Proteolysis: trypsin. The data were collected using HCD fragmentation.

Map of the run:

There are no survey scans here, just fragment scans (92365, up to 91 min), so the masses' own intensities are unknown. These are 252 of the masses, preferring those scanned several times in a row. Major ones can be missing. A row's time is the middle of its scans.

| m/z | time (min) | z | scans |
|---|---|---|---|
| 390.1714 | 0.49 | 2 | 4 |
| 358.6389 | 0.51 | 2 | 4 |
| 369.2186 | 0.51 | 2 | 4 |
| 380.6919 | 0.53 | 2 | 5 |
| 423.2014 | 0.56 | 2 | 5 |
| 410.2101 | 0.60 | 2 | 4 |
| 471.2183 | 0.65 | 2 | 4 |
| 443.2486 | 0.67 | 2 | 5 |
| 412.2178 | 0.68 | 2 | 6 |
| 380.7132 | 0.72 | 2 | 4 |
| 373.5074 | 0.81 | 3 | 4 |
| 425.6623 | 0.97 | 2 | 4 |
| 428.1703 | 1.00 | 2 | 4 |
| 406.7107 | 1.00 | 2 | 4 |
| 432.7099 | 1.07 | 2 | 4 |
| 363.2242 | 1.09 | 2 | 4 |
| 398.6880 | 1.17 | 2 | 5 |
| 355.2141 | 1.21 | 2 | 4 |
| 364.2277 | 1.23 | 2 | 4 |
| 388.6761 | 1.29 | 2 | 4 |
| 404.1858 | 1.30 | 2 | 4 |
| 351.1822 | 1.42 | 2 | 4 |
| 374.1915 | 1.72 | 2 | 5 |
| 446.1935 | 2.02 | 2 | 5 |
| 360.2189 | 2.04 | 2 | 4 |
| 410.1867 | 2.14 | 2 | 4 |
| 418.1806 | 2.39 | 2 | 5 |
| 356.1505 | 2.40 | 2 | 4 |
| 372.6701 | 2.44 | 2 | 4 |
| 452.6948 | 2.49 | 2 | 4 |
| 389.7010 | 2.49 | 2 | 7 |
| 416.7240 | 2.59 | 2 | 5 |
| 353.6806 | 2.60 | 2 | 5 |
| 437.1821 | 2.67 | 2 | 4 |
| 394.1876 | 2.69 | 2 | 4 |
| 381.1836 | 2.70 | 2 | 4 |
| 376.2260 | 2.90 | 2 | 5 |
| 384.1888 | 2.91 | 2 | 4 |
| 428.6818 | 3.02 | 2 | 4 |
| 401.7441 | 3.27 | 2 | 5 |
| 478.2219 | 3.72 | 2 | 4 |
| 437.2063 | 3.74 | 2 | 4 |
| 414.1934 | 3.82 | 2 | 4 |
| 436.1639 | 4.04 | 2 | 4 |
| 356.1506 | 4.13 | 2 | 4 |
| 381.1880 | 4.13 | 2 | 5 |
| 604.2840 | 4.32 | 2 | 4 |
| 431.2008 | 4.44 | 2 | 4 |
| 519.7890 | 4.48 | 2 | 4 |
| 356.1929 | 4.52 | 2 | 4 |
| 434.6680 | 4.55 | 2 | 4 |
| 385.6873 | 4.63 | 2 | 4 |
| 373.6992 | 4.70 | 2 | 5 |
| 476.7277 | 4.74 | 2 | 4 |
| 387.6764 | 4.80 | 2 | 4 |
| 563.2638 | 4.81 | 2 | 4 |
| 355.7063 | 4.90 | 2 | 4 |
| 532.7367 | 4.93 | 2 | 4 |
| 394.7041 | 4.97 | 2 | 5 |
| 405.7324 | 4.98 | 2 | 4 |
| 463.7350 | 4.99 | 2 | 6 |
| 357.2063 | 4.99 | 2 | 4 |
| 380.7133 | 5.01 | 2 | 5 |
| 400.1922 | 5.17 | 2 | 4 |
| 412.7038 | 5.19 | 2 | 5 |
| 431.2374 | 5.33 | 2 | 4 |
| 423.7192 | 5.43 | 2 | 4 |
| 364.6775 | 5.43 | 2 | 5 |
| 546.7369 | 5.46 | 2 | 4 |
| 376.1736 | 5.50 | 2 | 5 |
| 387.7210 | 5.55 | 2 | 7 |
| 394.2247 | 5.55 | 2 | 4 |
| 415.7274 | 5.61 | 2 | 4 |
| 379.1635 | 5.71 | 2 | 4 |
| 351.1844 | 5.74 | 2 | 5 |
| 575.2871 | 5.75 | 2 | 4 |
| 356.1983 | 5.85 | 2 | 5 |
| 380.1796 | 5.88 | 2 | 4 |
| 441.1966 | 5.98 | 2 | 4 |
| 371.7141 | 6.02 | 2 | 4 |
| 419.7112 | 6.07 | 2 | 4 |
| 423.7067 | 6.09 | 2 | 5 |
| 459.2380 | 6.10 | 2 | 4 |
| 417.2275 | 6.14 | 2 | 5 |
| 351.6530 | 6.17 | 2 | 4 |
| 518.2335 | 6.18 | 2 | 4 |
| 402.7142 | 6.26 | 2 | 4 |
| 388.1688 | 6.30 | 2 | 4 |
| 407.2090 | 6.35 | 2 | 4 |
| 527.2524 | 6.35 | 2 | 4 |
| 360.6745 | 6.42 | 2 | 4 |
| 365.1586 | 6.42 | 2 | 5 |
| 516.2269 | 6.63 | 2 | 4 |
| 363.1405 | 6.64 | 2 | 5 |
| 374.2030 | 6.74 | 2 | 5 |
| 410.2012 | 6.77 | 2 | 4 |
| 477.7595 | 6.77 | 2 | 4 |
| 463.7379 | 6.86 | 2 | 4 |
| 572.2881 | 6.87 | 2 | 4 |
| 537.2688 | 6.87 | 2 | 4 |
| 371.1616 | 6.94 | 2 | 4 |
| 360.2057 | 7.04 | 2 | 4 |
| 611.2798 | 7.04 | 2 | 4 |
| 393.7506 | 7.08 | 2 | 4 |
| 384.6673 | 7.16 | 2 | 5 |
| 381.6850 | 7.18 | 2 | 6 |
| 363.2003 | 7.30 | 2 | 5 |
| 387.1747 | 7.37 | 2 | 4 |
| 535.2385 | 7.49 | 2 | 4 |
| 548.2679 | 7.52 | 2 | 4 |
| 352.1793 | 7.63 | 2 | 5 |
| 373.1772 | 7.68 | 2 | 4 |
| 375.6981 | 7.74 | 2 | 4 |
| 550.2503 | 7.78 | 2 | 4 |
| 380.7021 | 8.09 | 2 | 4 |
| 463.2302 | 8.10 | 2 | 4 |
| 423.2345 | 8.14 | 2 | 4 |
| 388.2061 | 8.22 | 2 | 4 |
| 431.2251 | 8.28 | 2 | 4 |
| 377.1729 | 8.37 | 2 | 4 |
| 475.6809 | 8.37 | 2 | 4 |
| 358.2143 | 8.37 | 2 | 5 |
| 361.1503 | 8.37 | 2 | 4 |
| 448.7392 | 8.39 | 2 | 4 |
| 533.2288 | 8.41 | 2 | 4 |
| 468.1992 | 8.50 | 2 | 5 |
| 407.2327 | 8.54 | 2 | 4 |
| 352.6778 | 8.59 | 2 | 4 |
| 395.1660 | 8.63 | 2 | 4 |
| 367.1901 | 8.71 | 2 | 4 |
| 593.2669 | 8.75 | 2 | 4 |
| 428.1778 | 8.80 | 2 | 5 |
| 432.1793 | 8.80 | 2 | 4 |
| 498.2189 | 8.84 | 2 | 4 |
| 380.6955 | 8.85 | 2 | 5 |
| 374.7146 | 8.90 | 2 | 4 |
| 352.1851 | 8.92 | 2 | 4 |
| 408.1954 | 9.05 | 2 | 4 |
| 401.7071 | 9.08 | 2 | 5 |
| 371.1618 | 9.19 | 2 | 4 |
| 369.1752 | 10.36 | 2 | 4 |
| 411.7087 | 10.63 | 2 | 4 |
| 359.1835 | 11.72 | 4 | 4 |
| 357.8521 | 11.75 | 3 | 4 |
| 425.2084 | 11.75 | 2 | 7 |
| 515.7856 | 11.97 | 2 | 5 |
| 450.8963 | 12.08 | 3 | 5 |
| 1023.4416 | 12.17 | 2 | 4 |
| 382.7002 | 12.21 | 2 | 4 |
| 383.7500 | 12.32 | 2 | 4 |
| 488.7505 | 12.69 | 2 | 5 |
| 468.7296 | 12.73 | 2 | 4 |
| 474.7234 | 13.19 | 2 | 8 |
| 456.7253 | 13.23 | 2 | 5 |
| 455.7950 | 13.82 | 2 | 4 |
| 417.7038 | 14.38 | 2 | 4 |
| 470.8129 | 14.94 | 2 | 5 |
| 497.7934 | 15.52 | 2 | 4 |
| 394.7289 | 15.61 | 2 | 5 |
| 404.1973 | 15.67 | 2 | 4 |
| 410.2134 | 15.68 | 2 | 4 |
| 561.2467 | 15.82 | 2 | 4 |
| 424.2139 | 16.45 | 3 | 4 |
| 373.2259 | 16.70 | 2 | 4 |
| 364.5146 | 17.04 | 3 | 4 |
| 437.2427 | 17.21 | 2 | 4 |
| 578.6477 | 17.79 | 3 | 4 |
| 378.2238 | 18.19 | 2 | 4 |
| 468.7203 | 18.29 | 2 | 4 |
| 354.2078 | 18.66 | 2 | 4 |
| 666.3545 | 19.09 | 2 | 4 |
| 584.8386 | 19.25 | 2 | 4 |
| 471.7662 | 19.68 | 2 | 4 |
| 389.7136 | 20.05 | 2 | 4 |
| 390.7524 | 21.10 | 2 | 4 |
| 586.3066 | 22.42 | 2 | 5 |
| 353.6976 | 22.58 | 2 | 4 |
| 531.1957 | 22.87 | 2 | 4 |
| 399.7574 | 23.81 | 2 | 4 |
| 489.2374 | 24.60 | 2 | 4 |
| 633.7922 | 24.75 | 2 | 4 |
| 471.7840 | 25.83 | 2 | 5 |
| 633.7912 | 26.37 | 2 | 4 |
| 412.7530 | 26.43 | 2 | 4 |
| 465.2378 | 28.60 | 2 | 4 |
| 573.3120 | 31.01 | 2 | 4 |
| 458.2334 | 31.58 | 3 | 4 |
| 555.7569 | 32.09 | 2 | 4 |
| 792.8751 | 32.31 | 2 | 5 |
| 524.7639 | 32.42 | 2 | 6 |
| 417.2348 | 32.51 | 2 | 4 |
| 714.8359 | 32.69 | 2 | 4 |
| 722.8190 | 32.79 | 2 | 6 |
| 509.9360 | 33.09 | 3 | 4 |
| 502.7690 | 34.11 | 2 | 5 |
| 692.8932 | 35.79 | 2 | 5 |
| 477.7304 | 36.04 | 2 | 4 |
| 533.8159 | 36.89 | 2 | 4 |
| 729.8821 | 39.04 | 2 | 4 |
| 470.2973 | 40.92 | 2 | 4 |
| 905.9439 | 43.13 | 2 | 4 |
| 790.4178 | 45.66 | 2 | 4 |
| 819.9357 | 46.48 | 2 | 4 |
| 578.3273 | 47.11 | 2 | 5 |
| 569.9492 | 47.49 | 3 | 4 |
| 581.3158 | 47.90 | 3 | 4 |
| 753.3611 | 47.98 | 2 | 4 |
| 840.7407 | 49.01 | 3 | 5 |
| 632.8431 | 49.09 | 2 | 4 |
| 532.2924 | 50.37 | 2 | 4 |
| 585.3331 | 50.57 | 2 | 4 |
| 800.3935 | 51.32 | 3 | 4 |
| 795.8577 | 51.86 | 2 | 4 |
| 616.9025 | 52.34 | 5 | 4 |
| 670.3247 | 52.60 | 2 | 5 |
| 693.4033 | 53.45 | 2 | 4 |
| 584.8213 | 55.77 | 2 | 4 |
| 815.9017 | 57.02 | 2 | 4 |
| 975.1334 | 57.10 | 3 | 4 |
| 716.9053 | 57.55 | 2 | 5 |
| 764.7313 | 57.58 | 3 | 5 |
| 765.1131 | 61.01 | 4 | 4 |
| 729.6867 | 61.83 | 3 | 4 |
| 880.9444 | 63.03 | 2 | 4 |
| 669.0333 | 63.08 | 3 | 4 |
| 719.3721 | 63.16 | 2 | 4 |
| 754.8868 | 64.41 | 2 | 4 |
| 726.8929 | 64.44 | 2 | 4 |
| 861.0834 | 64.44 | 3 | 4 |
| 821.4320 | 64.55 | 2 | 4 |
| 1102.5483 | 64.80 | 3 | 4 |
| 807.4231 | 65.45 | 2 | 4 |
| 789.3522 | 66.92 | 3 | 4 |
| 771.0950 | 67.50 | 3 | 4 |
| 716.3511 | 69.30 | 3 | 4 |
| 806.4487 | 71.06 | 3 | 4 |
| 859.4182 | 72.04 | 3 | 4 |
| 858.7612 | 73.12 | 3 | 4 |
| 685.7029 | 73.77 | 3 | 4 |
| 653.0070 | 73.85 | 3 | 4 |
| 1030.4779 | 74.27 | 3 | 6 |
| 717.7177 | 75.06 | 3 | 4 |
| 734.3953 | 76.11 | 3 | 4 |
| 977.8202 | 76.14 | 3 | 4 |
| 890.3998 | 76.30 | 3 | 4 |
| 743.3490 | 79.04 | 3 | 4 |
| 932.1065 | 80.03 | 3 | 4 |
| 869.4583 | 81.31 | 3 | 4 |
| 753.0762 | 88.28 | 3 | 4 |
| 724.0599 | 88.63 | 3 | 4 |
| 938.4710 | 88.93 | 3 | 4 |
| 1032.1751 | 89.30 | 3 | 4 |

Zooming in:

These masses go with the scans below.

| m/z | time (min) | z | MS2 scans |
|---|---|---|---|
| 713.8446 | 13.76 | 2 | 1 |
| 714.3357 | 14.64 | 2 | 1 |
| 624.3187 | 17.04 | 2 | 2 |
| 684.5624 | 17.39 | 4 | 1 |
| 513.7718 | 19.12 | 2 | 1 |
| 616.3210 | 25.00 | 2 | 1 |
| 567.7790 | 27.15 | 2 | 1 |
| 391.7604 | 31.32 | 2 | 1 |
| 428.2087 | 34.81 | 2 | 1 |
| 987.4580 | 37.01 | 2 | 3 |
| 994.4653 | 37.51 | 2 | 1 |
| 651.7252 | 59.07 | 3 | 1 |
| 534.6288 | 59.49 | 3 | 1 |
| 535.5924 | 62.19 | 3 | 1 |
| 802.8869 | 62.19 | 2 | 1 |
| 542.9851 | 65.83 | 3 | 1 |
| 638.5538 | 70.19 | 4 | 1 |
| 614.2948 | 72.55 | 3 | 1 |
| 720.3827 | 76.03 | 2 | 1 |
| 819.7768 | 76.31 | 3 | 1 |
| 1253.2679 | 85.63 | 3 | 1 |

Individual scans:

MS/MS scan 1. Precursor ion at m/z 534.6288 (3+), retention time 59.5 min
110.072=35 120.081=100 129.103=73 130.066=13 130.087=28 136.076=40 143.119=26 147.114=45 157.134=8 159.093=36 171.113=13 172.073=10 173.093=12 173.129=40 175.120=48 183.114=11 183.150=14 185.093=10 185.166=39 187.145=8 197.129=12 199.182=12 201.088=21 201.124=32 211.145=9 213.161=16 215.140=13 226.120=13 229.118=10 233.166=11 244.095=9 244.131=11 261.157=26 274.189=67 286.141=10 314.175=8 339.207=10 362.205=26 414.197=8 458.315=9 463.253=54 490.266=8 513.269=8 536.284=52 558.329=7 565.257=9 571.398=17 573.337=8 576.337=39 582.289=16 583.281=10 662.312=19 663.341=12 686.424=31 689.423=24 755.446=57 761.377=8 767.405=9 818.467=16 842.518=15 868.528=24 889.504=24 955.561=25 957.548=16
Leading candidate: VLGNESIAELLTTNK
Est. probability: 99%
Matched peaks:
- y1-H2O, 129.103
- y1-NH3, 130.087
- y1, 147.114
- y3-NH3++, 173.093
- a2, 185.166
- b2, 213.161
- y2-NH3, 244.131
- y2, 261.157
- internal IAE, 314.175
- y3, 362.205
- y4, 463.253
- b5, 513.269
- y5-H2O, 558.329
- y5, 576.337
- b6-H2O, 582.289
- b6-NH3, 583.281
- y6, 689.423
- b8-NH3, 767.405
- y7, 818.467
- y8, 889.504

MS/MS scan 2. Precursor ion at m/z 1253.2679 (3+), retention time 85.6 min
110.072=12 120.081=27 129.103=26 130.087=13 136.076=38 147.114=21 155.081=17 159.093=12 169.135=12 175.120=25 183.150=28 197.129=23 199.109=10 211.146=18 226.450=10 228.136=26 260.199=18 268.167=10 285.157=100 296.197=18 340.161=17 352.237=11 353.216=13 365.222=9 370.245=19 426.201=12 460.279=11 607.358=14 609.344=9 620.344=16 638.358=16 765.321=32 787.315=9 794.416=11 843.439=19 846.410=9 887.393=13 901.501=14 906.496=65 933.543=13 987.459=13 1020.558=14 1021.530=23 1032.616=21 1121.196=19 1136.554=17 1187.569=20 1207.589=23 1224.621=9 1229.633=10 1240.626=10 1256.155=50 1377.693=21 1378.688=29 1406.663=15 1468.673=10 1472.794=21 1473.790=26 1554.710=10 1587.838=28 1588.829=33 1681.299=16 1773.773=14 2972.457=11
Leading candidate: INGLPGVGDGNNLYPGGQYFDPLGLADDPTTFAELK with a sodium ion in place of a proton (+21.982 Da) (unlocalised)
Est. probability: 40%
Matched peaks:
- imm(F), 120.081
- y1-H2O, 129.103
- y1-NH3, 130.087
- imm(Y), 136.076
- y1, 147.114
- b2, 228.136
- y2, 260.199
- internal GLP, 268.167
- b3, 285.157
- internal PGGQ, 340.161
- y4, 460.279
- y15++, 794.416
- y8, 906.496
- y9, 1021.530
- y10, 1136.554
- y11, 1207.589
- y13, 1377.693
- a14, 1378.688
- b14, 1406.663
- y15, 1587.838
- y15 isotope, 1588.829

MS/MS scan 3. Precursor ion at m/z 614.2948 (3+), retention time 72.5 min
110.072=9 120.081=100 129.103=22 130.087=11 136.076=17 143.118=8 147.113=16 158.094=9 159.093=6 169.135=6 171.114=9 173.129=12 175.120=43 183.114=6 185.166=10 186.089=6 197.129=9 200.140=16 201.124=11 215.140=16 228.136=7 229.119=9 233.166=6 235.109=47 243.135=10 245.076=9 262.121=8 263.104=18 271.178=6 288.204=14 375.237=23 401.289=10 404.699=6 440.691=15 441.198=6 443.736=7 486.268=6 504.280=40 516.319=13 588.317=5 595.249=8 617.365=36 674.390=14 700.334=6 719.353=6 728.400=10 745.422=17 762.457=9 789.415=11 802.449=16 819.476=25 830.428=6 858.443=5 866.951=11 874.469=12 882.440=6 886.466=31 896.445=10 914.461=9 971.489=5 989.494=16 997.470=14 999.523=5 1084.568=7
Leading candidate: DFFNAGSLDEQLESIR
Est. probability: 99%
Matched peaks:
- imm(F), 120.081
- y1-NH3, 158.094
- internal SL-CO, 173.129
- y1, 175.120
- internal SL-H2O, 183.114
- internal NA, 186.089
- internal SL, 201.124
- internal LE-CO, 215.140
- internal LD, 229.119
- a2, 235.109
- internal LE, 243.135
- internal DE, 245.076
- internal FN, 262.121
- b2, 263.104
- y2-NH3, 271.178
- y2, 288.204
- y3, 375.237
- y4-H2O, 486.268
- y4, 504.280
- b5, 595.249
- y5, 617.365
- y6-NH3, 728.400
- y6, 745.422
- y7, 874.469
- y8-H2O, 971.489
- y8, 989.494
- y9-H2O, 1084.568

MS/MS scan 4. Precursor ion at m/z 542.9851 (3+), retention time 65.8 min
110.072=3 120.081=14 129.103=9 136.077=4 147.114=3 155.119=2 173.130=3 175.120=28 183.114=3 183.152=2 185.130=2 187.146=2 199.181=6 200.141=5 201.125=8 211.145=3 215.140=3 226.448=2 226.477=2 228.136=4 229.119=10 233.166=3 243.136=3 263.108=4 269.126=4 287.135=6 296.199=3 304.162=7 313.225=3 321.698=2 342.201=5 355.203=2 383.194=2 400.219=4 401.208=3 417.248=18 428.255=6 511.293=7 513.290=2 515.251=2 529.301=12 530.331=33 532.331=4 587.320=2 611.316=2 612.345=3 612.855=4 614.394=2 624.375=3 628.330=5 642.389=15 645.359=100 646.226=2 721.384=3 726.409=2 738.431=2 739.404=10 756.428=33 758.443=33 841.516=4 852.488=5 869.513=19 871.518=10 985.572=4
Leading candidate: KLADTLNLIDIIER
Est. probability: 98%
Matched peaks:
- y1, 175.120
- internal LA, 185.130
- internal TL-CO, 187.146
- internal LN-CO, 200.141
- internal ID-CO, 201.125
- internal TL, 215.140
- internal LN, 228.136
- internal ID, 229.119
- internal IE, 243.136
- y2-NH3, 287.135
- b3-NH3, 296.199
- y2, 304.162
- b3, 313.225
- b6++, 321.698
- internal LID, 342.201
- y3-NH3, 400.219
- y3, 417.248
- b4, 428.255
- b5-H2O, 511.293
- b5, 529.301
- y4, 530.331
- a6, 614.394
- b6-H2O, 624.375
- y5-NH3, 628.330
- b6, 642.389
- y5, 645.359
- b7-NH3, 739.404
- b7, 756.428
- y6, 758.443
- a8, 841.516
- b8-NH3, 852.488
- b8, 869.513
- y8, 985.572

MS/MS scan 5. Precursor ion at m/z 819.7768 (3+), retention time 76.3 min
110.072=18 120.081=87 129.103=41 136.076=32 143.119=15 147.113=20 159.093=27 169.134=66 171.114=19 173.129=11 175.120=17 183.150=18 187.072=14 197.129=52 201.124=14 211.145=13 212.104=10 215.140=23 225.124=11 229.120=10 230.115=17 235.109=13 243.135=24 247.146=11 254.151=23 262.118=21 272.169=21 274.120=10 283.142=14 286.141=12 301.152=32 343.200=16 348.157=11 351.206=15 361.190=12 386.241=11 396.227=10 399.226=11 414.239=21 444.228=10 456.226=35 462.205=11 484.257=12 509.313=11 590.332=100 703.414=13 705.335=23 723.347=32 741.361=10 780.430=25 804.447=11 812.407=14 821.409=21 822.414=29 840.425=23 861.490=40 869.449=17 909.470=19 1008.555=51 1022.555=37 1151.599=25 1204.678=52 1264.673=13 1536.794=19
Leading candidate: LSAAAPPFNPSTVPVFGTIPAAGFK
Est. probability: 99%
Matched peaks:
- imm(F), 120.081
- y1-H2O, 129.103
- y1, 147.113
- a2, 173.129
- b2, 201.124
- internal SAA-H2O, 212.104
- internal SAA, 230.115
- y5++, 247.146
- b3-H2O, 254.151
- internal PST, 286.141
- internal SAAA, 301.152
- b4, 343.200
- y3, 351.206
- a5, 386.241
- b5-H2O, 396.227
- b5, 414.239
- internal PAAGF, 444.228
- internal PPFN, 456.226
- y6, 590.332
- y7, 703.414
- y9, 861.490
- b9, 869.449
- y10, 1008.555
- y20++, 1022.555
- y12, 1204.678
Further peaks fit a co-eluting peptide: LGIDWSFVGSQLELEGVDSFKK/3 at m/z 818.75, with b2 171.114, b4 399.226, y4 509.313, y7 780.430, y8 909.470, y10 1151.599, y14 1536.794

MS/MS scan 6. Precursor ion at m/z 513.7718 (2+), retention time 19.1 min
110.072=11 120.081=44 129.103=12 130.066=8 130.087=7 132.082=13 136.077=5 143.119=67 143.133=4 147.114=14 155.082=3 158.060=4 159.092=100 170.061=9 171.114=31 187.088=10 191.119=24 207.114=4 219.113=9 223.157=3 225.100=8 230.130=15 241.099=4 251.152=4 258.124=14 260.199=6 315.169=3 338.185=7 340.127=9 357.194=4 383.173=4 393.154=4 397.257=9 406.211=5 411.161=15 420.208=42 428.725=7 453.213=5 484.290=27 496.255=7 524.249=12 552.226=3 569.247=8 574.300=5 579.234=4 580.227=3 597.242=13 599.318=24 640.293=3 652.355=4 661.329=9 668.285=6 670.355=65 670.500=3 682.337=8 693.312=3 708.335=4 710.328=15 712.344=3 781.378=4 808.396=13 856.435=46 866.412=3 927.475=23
Leading candidate: VAWADSHIK
Est. probability: 99%
Matched peaks:
- imm(H), 110.072
- y1-H2O, 129.103
- y1-NH3, 130.087
- a2, 143.119
- y1, 147.114
- imm(W), 159.092
- b2, 171.114
- internal HI-CO, 223.157
- internal SH, 225.100
- internal AW-CO, 230.130
- internal HI, 251.152
- internal AW, 258.124
- y2, 260.199
- internal SHI, 338.185
- internal DSH, 340.127
- b3, 357.194
- y3, 397.257
- y7-NH3++, 420.208
- y7++, 428.725
- internal DSHI, 453.213
- y4, 484.290
- y5, 599.318
- y6, 670.355
- y7, 856.435
- y8, 927.475

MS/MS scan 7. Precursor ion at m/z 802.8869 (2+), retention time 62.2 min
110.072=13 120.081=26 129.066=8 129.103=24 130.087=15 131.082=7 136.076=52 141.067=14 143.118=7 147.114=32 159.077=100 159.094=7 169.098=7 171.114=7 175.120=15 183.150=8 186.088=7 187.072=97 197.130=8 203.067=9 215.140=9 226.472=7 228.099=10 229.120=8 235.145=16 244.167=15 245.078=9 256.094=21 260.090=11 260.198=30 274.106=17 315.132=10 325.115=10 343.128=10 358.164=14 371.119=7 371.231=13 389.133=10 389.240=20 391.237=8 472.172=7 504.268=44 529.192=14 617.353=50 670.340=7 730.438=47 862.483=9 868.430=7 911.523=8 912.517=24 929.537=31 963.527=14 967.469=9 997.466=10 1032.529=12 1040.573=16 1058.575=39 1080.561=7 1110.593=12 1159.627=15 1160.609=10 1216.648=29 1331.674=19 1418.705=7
Leading candidate: DASDGTEQALLDELK
Est. probability: 99%
Matched peaks:
- y1-H2O, 129.103
- y1-NH3, 130.087
- y1, 147.114
- a2, 159.077
- b2, 187.072
- internal SD, 203.067
- internal LD, 229.120
- internal DE, 245.078
- b3-H2O, 256.094
- internal SDG, 260.090
- y2, 260.198
- b3, 274.106
- internal LDE, 358.164
- b4-H2O, 371.119
- y3-H2O, 371.231
- b4, 389.133
- y3, 389.240
- y4, 504.268
- b6-H2O, 529.192
- y5, 617.353
- y6, 730.438
- y8-H2O, 911.523
- y8-NH3, 912.517
- y8, 929.537
- y9-H2O, 1040.573
- y9, 1058.575
- y10, 1159.627
- y11, 1216.648
- y12, 1331.674
- y13, 1418.705

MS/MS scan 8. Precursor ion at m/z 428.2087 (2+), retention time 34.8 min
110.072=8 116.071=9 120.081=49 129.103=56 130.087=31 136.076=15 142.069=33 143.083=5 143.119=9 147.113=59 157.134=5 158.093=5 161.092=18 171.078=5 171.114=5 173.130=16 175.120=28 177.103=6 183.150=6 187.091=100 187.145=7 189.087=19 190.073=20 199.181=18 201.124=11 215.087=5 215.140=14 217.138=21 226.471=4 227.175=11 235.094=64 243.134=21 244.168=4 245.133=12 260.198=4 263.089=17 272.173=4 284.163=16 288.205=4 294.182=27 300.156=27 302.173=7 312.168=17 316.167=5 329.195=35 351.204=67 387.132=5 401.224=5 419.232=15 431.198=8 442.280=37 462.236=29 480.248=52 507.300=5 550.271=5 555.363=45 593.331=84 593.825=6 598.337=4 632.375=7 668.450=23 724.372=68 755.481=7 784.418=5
Leading candidate: MMIEGFK
Est. probability: 99%
Matched peaks:
- imm(F), 120.081
- y1-H2O, 129.103
- y1-NH3, 130.087
- y1, 147.113
- internal IE-CO, 215.140
- internal MI-CO, 217.138
- a2, 235.094
- internal IE, 243.134
- internal MI, 245.133
- b2, 263.089
- y2, 294.182
- internal IEG, 300.156
- y3, 351.204
- internal MIEG, 431.198
- y4-H2O, 462.236
- y4, 480.248
- y5, 593.331
- y6, 724.372
Further peaks fit a co-eluting peptide: TSLLLPGR/2 at m/z 428.77, with y1 175.120, b2 189.087, b3 302.173, y3 329.195, y4 442.280, y5 555.363, y6 668.450, y7 755.481

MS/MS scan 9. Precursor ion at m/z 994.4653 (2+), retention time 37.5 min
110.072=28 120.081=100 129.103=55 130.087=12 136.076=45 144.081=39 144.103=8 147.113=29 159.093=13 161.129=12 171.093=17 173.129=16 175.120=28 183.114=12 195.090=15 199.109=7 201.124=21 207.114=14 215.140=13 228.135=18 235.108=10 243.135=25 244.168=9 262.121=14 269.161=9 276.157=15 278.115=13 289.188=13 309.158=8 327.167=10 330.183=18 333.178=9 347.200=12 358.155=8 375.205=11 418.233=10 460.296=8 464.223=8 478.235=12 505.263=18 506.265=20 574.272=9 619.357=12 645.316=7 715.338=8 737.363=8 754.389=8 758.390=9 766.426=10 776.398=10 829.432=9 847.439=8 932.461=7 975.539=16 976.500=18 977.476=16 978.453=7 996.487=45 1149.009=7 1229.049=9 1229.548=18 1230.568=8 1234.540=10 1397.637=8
Leading candidate: not identified

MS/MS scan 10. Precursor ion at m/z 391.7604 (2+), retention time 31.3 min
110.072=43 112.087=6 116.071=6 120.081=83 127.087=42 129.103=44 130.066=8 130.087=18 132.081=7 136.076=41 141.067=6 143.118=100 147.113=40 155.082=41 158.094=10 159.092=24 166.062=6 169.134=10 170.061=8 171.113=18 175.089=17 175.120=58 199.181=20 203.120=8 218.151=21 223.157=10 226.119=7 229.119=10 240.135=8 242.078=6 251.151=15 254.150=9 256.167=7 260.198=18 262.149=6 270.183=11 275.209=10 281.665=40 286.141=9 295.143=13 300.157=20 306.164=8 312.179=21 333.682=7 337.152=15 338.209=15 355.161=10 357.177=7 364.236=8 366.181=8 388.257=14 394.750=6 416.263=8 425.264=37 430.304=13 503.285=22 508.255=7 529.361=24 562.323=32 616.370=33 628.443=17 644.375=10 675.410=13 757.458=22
Leading candidate: GPVVGILK
Est. probability: 98%
Matched peaks:
- a2, 127.087
- y1-H2O, 129.103
- y1-NH3, 130.087
- y1, 147.113
- b2, 155.082
- b3, 254.150
- y2, 260.198
- y4, 430.304
- y6, 628.443

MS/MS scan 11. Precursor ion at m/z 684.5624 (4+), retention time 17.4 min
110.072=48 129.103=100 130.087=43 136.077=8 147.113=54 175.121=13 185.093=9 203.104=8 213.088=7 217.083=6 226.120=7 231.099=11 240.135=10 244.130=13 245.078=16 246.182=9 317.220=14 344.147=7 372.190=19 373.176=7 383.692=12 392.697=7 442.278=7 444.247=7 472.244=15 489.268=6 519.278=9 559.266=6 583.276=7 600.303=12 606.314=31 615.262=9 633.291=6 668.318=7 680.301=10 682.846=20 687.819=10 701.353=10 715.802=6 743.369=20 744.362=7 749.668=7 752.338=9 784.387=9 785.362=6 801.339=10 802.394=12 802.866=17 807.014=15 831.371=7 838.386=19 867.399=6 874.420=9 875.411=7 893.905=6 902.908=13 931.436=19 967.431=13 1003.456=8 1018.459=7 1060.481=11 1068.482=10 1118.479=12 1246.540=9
Leading candidate: KDEVQTTEEAAEKQD(me)EM(ox)HSSDAVK
Est. probability: 35%
Alternative assignments: KDEVQTTEEAAE(me)KQDEM(ox)HSSDAVK (20%); KDEVQTTEEAAEKQDE(me)M(ox)HSSDAVK (20%); KDEVQTTEEAAEK(me)QDEM(ox)HSSDAVK (10%)
The fragments leave the site open.
Matched peaks, assuming the first:
- imm(H), 110.072
- y1-H2O, 129.103
- y1-NH3, 130.087
- y1, 147.113
- internal TT-H2O, 185.093
- internal TT, 203.104
- internal TE-H2O, 213.088
- internal DE-CO, 217.083
- b2-H2O, 226.120
- internal TE, 231.099
- b2, 244.130
- internal DE, 245.078
- y2, 246.182
- y3, 317.220
- internal DEV, 344.147
- y7++, 372.190
- b3, 373.176
- b7-H2O++, 392.697
- a4, 444.247
- b4, 472.244
- y5, 519.278
- y15+++, 559.266
- b5-NH3, 583.276
- b5, 600.303
- y6, 606.314
- precursor-NH3++++, 680.301
- b6, 701.353
- y7, 743.369
- b7-H2O, 784.387
- b7-NH3, 785.362
- b7, 802.394
- y14++, 802.866
- b21+++, 807.014
- y22+++, 831.371
- y15++, 838.386
- y16-H2O++, 893.905
- y16++, 902.908
- b8, 931.436
- y17++, 967.431
- b9, 1060.481
- y19++, 1068.482

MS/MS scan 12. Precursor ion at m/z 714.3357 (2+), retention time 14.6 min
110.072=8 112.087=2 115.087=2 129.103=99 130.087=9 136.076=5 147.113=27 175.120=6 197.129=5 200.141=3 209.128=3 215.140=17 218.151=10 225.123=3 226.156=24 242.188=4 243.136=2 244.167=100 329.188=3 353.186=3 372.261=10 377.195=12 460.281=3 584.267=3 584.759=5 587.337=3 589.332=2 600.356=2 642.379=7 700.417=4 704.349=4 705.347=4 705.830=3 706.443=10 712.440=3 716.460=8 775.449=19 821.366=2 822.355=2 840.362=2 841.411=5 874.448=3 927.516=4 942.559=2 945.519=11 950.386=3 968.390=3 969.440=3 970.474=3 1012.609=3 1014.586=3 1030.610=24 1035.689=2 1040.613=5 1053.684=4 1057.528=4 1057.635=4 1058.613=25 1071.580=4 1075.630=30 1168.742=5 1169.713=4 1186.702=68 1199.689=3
Leading candidate: EIQSQ(deam)HDELEAK
Est. probability: 40%
Alternative assignments: ELQSQ(deam)HDELEAK (40%); EIQ(deam)SQHDELEAK (5%)
Matched peaks, assuming the first:
- imm(H), 110.072
- y1-H2O, 129.103
- y1-NH3, 130.087
- y1, 147.113
- y2-H2O, 200.141
- a2, 215.140
- y2, 218.151
- b2-H2O, 225.123
- b2, 243.136
- y3-H2O, 329.188
- b3-H2O, 353.186
- y4, 460.281
- y10-H2O++, 584.267
- y10-NH3++, 584.759
- y6, 704.349
- precursor-NH3++, 705.830
- y7, 841.411
- b8-H2O, 950.386

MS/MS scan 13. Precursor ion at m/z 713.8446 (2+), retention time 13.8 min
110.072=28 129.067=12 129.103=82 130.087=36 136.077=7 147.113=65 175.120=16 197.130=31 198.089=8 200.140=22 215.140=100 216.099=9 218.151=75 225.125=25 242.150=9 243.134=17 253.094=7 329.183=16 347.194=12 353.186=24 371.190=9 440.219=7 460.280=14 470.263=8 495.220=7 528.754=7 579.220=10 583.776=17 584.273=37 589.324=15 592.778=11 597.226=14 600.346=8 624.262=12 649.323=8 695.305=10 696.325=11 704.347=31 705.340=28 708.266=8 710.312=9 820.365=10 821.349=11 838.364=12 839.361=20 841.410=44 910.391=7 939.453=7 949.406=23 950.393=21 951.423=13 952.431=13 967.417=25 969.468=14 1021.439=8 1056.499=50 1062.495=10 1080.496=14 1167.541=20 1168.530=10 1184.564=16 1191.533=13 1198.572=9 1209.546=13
Leading candidate: EIQSQHDELEAK
Est. probability: 98%
Matched peaks:
- imm(H), 110.072
- y1-H2O, 129.103
- y1-NH3, 130.087
- y1, 147.113
- internal QS-H2O, 198.089
- y2-H2O, 200.140
- a2, 215.140
- internal QS, 216.099
- y2, 218.151
- b2-H2O, 225.125
- internal IQ, 242.150
- b2, 243.134
- internal HD, 253.094
- y3-H2O, 329.183
- y3, 347.194
- b3-H2O, 353.186
- b3, 371.190
- b4-H2O, 440.219
- y4, 460.280
- internal HDEL, 495.220
- y9++, 528.754
- y10-H2O++, 583.776
- y10-NH3++, 584.273
- y5, 589.324
- y10++, 592.778
- y11++, 649.323
- y6, 704.347
- precursor-NH3++, 705.340
- b7-H2O, 820.365
- b7-NH3, 821.349
- b7, 838.364
- y7, 841.410
- b8-H2O, 949.406
- b8-NH3, 950.393
- y8-NH3, 952.431
- b8, 967.417
- y8, 969.468
- y9, 1056.499
- b9-H2O, 1062.495
- b9, 1080.496
- y10-NH3, 1167.541
- y10, 1184.564
- b10-H2O, 1191.533
- b10, 1209.546

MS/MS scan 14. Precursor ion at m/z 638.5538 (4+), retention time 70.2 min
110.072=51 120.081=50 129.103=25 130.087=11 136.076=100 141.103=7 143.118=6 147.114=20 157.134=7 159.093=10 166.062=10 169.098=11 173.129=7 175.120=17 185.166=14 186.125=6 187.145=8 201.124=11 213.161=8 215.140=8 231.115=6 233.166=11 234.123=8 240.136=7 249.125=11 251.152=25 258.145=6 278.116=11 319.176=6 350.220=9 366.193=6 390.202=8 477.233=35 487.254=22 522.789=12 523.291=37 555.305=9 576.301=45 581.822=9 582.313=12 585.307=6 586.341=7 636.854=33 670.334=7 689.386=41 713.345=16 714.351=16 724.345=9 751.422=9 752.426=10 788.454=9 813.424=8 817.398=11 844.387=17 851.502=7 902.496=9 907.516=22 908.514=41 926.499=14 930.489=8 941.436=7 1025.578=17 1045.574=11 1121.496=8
Leading candidate: LDHPNFYYDLEDVLFDHVSGR
Est. probability: 85%
Matched peaks:
- imm(H), 110.072
- imm(F), 120.081
- imm(Y), 136.076
- y1, 175.120
- a2, 201.124
- y3, 319.176
- y5, 555.305
- y6, 670.334
- b6, 724.345
- y7, 817.398
- y8, 930.489
- b15++, 941.436

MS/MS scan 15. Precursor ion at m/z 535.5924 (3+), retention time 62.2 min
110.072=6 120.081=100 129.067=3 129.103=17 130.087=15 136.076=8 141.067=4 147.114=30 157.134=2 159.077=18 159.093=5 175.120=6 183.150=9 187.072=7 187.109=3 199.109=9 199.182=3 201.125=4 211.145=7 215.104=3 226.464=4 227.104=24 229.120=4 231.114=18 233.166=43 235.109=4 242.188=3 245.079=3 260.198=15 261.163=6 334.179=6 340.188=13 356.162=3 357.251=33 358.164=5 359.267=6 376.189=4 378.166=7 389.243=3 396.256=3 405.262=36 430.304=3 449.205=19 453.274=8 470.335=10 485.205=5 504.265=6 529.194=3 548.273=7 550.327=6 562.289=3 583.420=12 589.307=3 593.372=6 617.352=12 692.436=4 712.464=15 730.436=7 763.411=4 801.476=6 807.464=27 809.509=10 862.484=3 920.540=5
The same neutral mass as scan 7, in a different charge state and at about the same time. Recurring here: scan 7's b2, y1, y2, y3, y4, y5 and y6.
Leading candidate: DASDGTEQALLDELK
Est. probability: 99%
Matched peaks:
- y1-H2O, 129.103
- y1-NH3, 130.087
- y1, 147.114
- a2, 159.077
- b2, 187.072
- y2-H2O, 242.188
- y2, 260.198
- y3, 389.243
- y4, 504.265
- b6-H2O, 529.194
- y5, 617.352
- y6, 730.436
- y7, 801.476
Further peaks fit a co-eluting peptide: FLDVYAVLK/2 at m/z 534.31, with b2 261.163, y3 359.267, b3 376.189, y4 430.304, y5 593.372, y6 692.436, y7 807.464

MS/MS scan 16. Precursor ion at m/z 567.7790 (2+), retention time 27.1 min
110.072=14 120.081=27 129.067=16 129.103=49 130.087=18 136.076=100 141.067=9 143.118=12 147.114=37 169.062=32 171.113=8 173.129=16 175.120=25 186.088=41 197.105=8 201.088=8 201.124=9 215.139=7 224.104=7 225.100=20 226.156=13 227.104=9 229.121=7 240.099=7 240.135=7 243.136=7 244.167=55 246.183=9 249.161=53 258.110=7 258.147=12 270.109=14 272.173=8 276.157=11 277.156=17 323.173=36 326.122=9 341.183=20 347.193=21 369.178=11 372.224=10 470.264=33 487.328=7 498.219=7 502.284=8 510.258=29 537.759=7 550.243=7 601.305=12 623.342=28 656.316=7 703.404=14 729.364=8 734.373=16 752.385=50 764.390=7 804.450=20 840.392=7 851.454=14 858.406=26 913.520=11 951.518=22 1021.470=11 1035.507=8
Leading candidate: LYEQMPEPK
Est. probability: 99%
Matched peaks:
- y1-H2O, 129.103
- y1-NH3, 130.087
- imm(Y), 136.076
- y1, 147.114
- y2-H2O, 226.156
- y2, 244.167
- a2, 249.161
- b2, 277.156
- y4, 470.264
- y5, 601.305
- y6, 729.364
- y7-H2O, 840.392
- y7, 858.406
- y8, 1021.470

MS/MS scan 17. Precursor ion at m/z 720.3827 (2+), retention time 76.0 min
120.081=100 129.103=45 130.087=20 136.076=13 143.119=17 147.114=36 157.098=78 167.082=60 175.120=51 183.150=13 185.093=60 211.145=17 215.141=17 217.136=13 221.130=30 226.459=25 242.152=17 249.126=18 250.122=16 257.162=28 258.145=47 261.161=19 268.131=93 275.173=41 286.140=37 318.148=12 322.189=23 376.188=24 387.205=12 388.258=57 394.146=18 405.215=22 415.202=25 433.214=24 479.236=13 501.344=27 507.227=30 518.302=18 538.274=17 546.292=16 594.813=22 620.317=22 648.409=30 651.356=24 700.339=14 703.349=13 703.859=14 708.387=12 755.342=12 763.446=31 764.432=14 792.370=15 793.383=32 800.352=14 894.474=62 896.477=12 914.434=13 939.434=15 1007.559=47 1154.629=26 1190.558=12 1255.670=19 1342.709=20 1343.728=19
Leading candidate: PSTFLMDFLLQK
Est. probability: 99%
Matched peaks:
- imm(F), 120.081
- y1-H2O, 129.103
- y1-NH3, 130.087
- y1, 147.114
- a2, 157.098
- b2-H2O, 167.082
- b2, 185.093
- internal TF-CO, 221.130
- internal LQ, 242.152
- internal TF, 249.126
- y2-H2O, 257.162
- a3, 258.145
- internal FL, 261.161
- b3-H2O, 268.131
- y2, 275.173
- b3, 286.140
- internal DFL, 376.188
- y3, 388.258
- internal MDF, 394.146
- a4, 405.215
- b4-H2O, 415.202
- b4, 433.214
- y4, 501.344
- internal FLMD, 507.227
- a5, 518.302
- b5, 546.292
- y5, 648.409
- y6, 763.446
- b7, 792.370
- y7, 894.474
- b8, 939.434
- y8, 1007.559
- y9, 1154.629
- y10, 1255.670
- y11, 1342.709

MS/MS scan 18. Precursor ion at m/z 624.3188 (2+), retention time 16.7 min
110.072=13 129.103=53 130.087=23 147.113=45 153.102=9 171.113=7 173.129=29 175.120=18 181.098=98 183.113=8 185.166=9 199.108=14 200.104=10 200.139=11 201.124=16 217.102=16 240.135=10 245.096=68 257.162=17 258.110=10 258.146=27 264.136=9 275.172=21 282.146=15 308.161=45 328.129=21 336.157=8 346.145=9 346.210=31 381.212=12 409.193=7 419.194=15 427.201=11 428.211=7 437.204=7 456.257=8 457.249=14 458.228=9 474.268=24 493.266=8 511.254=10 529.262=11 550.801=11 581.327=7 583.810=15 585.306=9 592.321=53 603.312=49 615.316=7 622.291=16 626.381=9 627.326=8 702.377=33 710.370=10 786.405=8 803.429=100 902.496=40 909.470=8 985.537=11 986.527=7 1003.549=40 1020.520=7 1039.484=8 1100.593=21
Leading candidate: M(ox)PSVTIEQAQK
Est. probability: 99%
Matched peaks:
- y1-H2O, 129.103
- y1-NH3, 130.087
- y1, 147.113
- b2-CH4SO, 181.098
- a2, 217.102
- b2, 245.096
- y2-H2O, 257.162
- y2-NH3, 258.146
- y2, 275.172
- y3, 346.210
- y4-H2O, 456.257
- y4, 474.268
- y9-H2O++, 493.266
- y10++, 550.801
- b6-CH4SO, 581.327
- y5-H2O, 585.306
- precursor-CH4SO++, 592.321
- y5, 603.312
- precursor-H2O++, 615.316
- b7-CH4SO, 710.370
- b9-CH4SO, 909.470
- y9-H2O, 985.537
- y9-NH3, 986.527
- y9, 1003.549
- y10, 1100.593

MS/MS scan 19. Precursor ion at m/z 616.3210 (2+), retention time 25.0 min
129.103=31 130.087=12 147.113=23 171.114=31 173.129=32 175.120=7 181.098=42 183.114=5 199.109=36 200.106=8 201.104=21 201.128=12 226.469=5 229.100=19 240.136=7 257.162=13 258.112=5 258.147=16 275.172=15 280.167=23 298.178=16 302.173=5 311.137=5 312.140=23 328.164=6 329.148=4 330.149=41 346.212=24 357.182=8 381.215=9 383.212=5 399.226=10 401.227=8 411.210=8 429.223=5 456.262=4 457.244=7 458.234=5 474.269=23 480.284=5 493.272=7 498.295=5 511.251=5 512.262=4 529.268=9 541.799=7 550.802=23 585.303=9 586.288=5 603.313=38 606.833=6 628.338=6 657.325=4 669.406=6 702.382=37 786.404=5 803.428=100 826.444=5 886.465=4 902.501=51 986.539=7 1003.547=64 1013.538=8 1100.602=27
Relative to scan 18, the neutral mass is about 16.00 Da lighter. The peaks in common include that scan's y1, y2, y3, y4, y5, y9, y10 and y10++. Moved by the same mass: that scan's b2 to 229.100.
Leading candidate: MPSVTIEQAQK
Est. probability: 98%
Matched peaks:
- y1-H2O, 129.103
- y1-NH3, 130.087
- y1, 147.113
- a2, 201.104
- b2, 229.100
- y2-H2O, 257.162
- y2-NH3, 258.147
- y2, 275.172
- internal EQA-H2O, 311.137
- internal QAQ, 328.164
- internal EQA, 329.148
- y3, 346.212
- y4-H2O, 456.262
- y4-NH3, 457.244
- y4, 474.269
- y9-H2O++, 493.272
- internal PSVTI, 498.295
- y10-H2O++, 541.799
- y10++, 550.802
- y5-H2O, 585.303
- y5-NH3, 586.288
- y5, 603.313
- y9, 1003.547
- y10, 1100.602

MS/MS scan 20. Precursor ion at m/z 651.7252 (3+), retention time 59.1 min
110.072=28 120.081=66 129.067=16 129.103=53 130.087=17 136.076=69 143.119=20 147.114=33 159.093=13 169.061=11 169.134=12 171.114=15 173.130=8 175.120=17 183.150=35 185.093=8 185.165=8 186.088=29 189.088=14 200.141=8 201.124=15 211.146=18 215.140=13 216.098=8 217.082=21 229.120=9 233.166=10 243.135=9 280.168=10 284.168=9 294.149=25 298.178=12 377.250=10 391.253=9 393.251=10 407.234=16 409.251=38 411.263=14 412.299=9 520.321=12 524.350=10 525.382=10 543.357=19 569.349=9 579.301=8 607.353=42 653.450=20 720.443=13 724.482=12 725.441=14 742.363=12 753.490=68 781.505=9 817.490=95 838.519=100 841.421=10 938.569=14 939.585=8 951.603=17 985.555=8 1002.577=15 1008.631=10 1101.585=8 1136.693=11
Leading candidate: KVAILGAAGGIGQPLSLLM(ox)K
Est. probability: 99%
Matched peaks:
- y1-H2O, 129.103
- y1-NH3, 130.087
- y1, 147.114
- internal AGG, 186.088
- b2-NH3, 211.146
- internal PLS-H2O, 280.168
- y2, 294.149
- internal PLS, 298.178
- y7-CH4SO++, 377.250
- b9++, 391.253
- y3, 407.234
- y7++, 409.251
- internal PLSL, 411.263
- b4, 412.299
- y4, 520.321
- internal PLSLL, 524.350
- b5, 525.382
- y5-CH4SO, 543.357
- y5, 607.353
- b7, 653.450
- y6, 720.443
- b8, 724.482
- y7-CH4SO, 753.490
- b9, 781.505
- y7, 817.490
- b10, 838.519
- b11, 951.603
- y9-NH3, 985.555
- y9, 1002.577
- b12, 1008.631
- b13, 1136.693

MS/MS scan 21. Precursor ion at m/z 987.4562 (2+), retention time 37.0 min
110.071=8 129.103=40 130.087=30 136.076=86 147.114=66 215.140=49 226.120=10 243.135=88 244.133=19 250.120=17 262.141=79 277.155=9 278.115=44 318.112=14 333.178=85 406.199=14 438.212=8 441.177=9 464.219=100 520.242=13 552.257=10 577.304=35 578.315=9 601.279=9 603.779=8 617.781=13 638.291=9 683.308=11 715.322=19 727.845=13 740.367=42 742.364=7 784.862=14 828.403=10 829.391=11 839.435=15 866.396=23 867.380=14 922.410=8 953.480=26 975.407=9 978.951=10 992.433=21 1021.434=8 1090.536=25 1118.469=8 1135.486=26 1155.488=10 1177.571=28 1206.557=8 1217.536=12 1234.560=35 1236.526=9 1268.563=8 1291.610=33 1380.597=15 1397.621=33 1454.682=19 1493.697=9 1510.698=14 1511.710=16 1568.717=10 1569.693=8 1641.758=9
Leading candidate: LEYNYNSHNVYIMADK
Est. probability: 99%
Matched peaks:
- imm(H), 110.071
- y1-H2O, 129.103
- y1-NH3, 130.087
- imm(Y), 136.076
- y1, 147.114
- a2, 215.140
- b2, 243.135
- y2-H2O, 244.133
- internal YN-CO, 250.120
- y2, 262.141
- internal YI, 277.155
- internal YN, 278.115
- internal MAD, 318.112
- y3, 333.178
- b3, 406.199
- internal SHNV, 438.212
- internal YNY, 441.177
- y4, 464.219
- b4, 520.242
- y5, 577.304
- b10++, 617.781
- b5, 683.308
- y12++, 727.845
- y6, 740.367
- y13++, 784.862
- y7, 839.435
- y14++, 866.396
- y15-NH3++, 922.410
- y8, 953.480
- precursor-NH3++, 978.951
- b8, 1021.434
- y9, 1090.536
- b9, 1135.486
- y10, 1177.571
- a10, 1206.557
- b10-NH3, 1217.536
- b10, 1234.560
- y11, 1291.610
- b11-NH3, 1380.597
- b11, 1397.621
- y12, 1454.682
- b12, 1510.698
- b12 isotope, 1511.710
- y13, 1568.717

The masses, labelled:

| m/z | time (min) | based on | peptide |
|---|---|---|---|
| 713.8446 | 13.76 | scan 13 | EIQSQHDELEAK |
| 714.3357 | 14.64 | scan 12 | EIQSQ(deam)HDELEAK (site uncertain) |
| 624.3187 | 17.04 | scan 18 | M(ox)PSVTIEQAQK |
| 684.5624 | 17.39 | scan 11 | KDEVQTTEEAAEKQD(me)EM(ox)HSSDAVK (site uncertain) |
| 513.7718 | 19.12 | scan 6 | VAWADSHIK |
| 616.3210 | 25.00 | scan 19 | MPSVTIEQAQK |
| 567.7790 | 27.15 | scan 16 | LYEQMPEPK |
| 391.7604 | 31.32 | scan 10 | GPVVGILK |
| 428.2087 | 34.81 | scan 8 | MMIEGFK |
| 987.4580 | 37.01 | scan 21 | LEYNYNSHNVYIMADK |
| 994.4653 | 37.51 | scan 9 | unassigned |
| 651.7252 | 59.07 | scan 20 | KVAILGAAGGIGQPLSLLM(ox)K |
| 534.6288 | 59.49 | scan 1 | VLGNESIAELLTTNK |
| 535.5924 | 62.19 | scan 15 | DASDGTEQALLDELK |
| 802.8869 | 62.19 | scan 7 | DASDGTEQALLDELK |
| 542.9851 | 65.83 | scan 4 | KLADTLNLIDIIER |
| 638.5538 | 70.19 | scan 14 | LDHPNFYYDLEDVLFDHVSGR |
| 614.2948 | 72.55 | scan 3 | DFFNAGSLDEQLESIR |
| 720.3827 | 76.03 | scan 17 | PSTFLMDFLLQK |
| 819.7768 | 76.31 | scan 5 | LSAAAPPFNPSTVPVFGTIPAAGFK |
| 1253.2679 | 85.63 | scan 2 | INGLPGVGDGNNLYPGGQYFDPLGLADDPTTFAELK and a sodium ion in place of a proton (+21.982 Da), position not fixed by the fragments (only a guess) |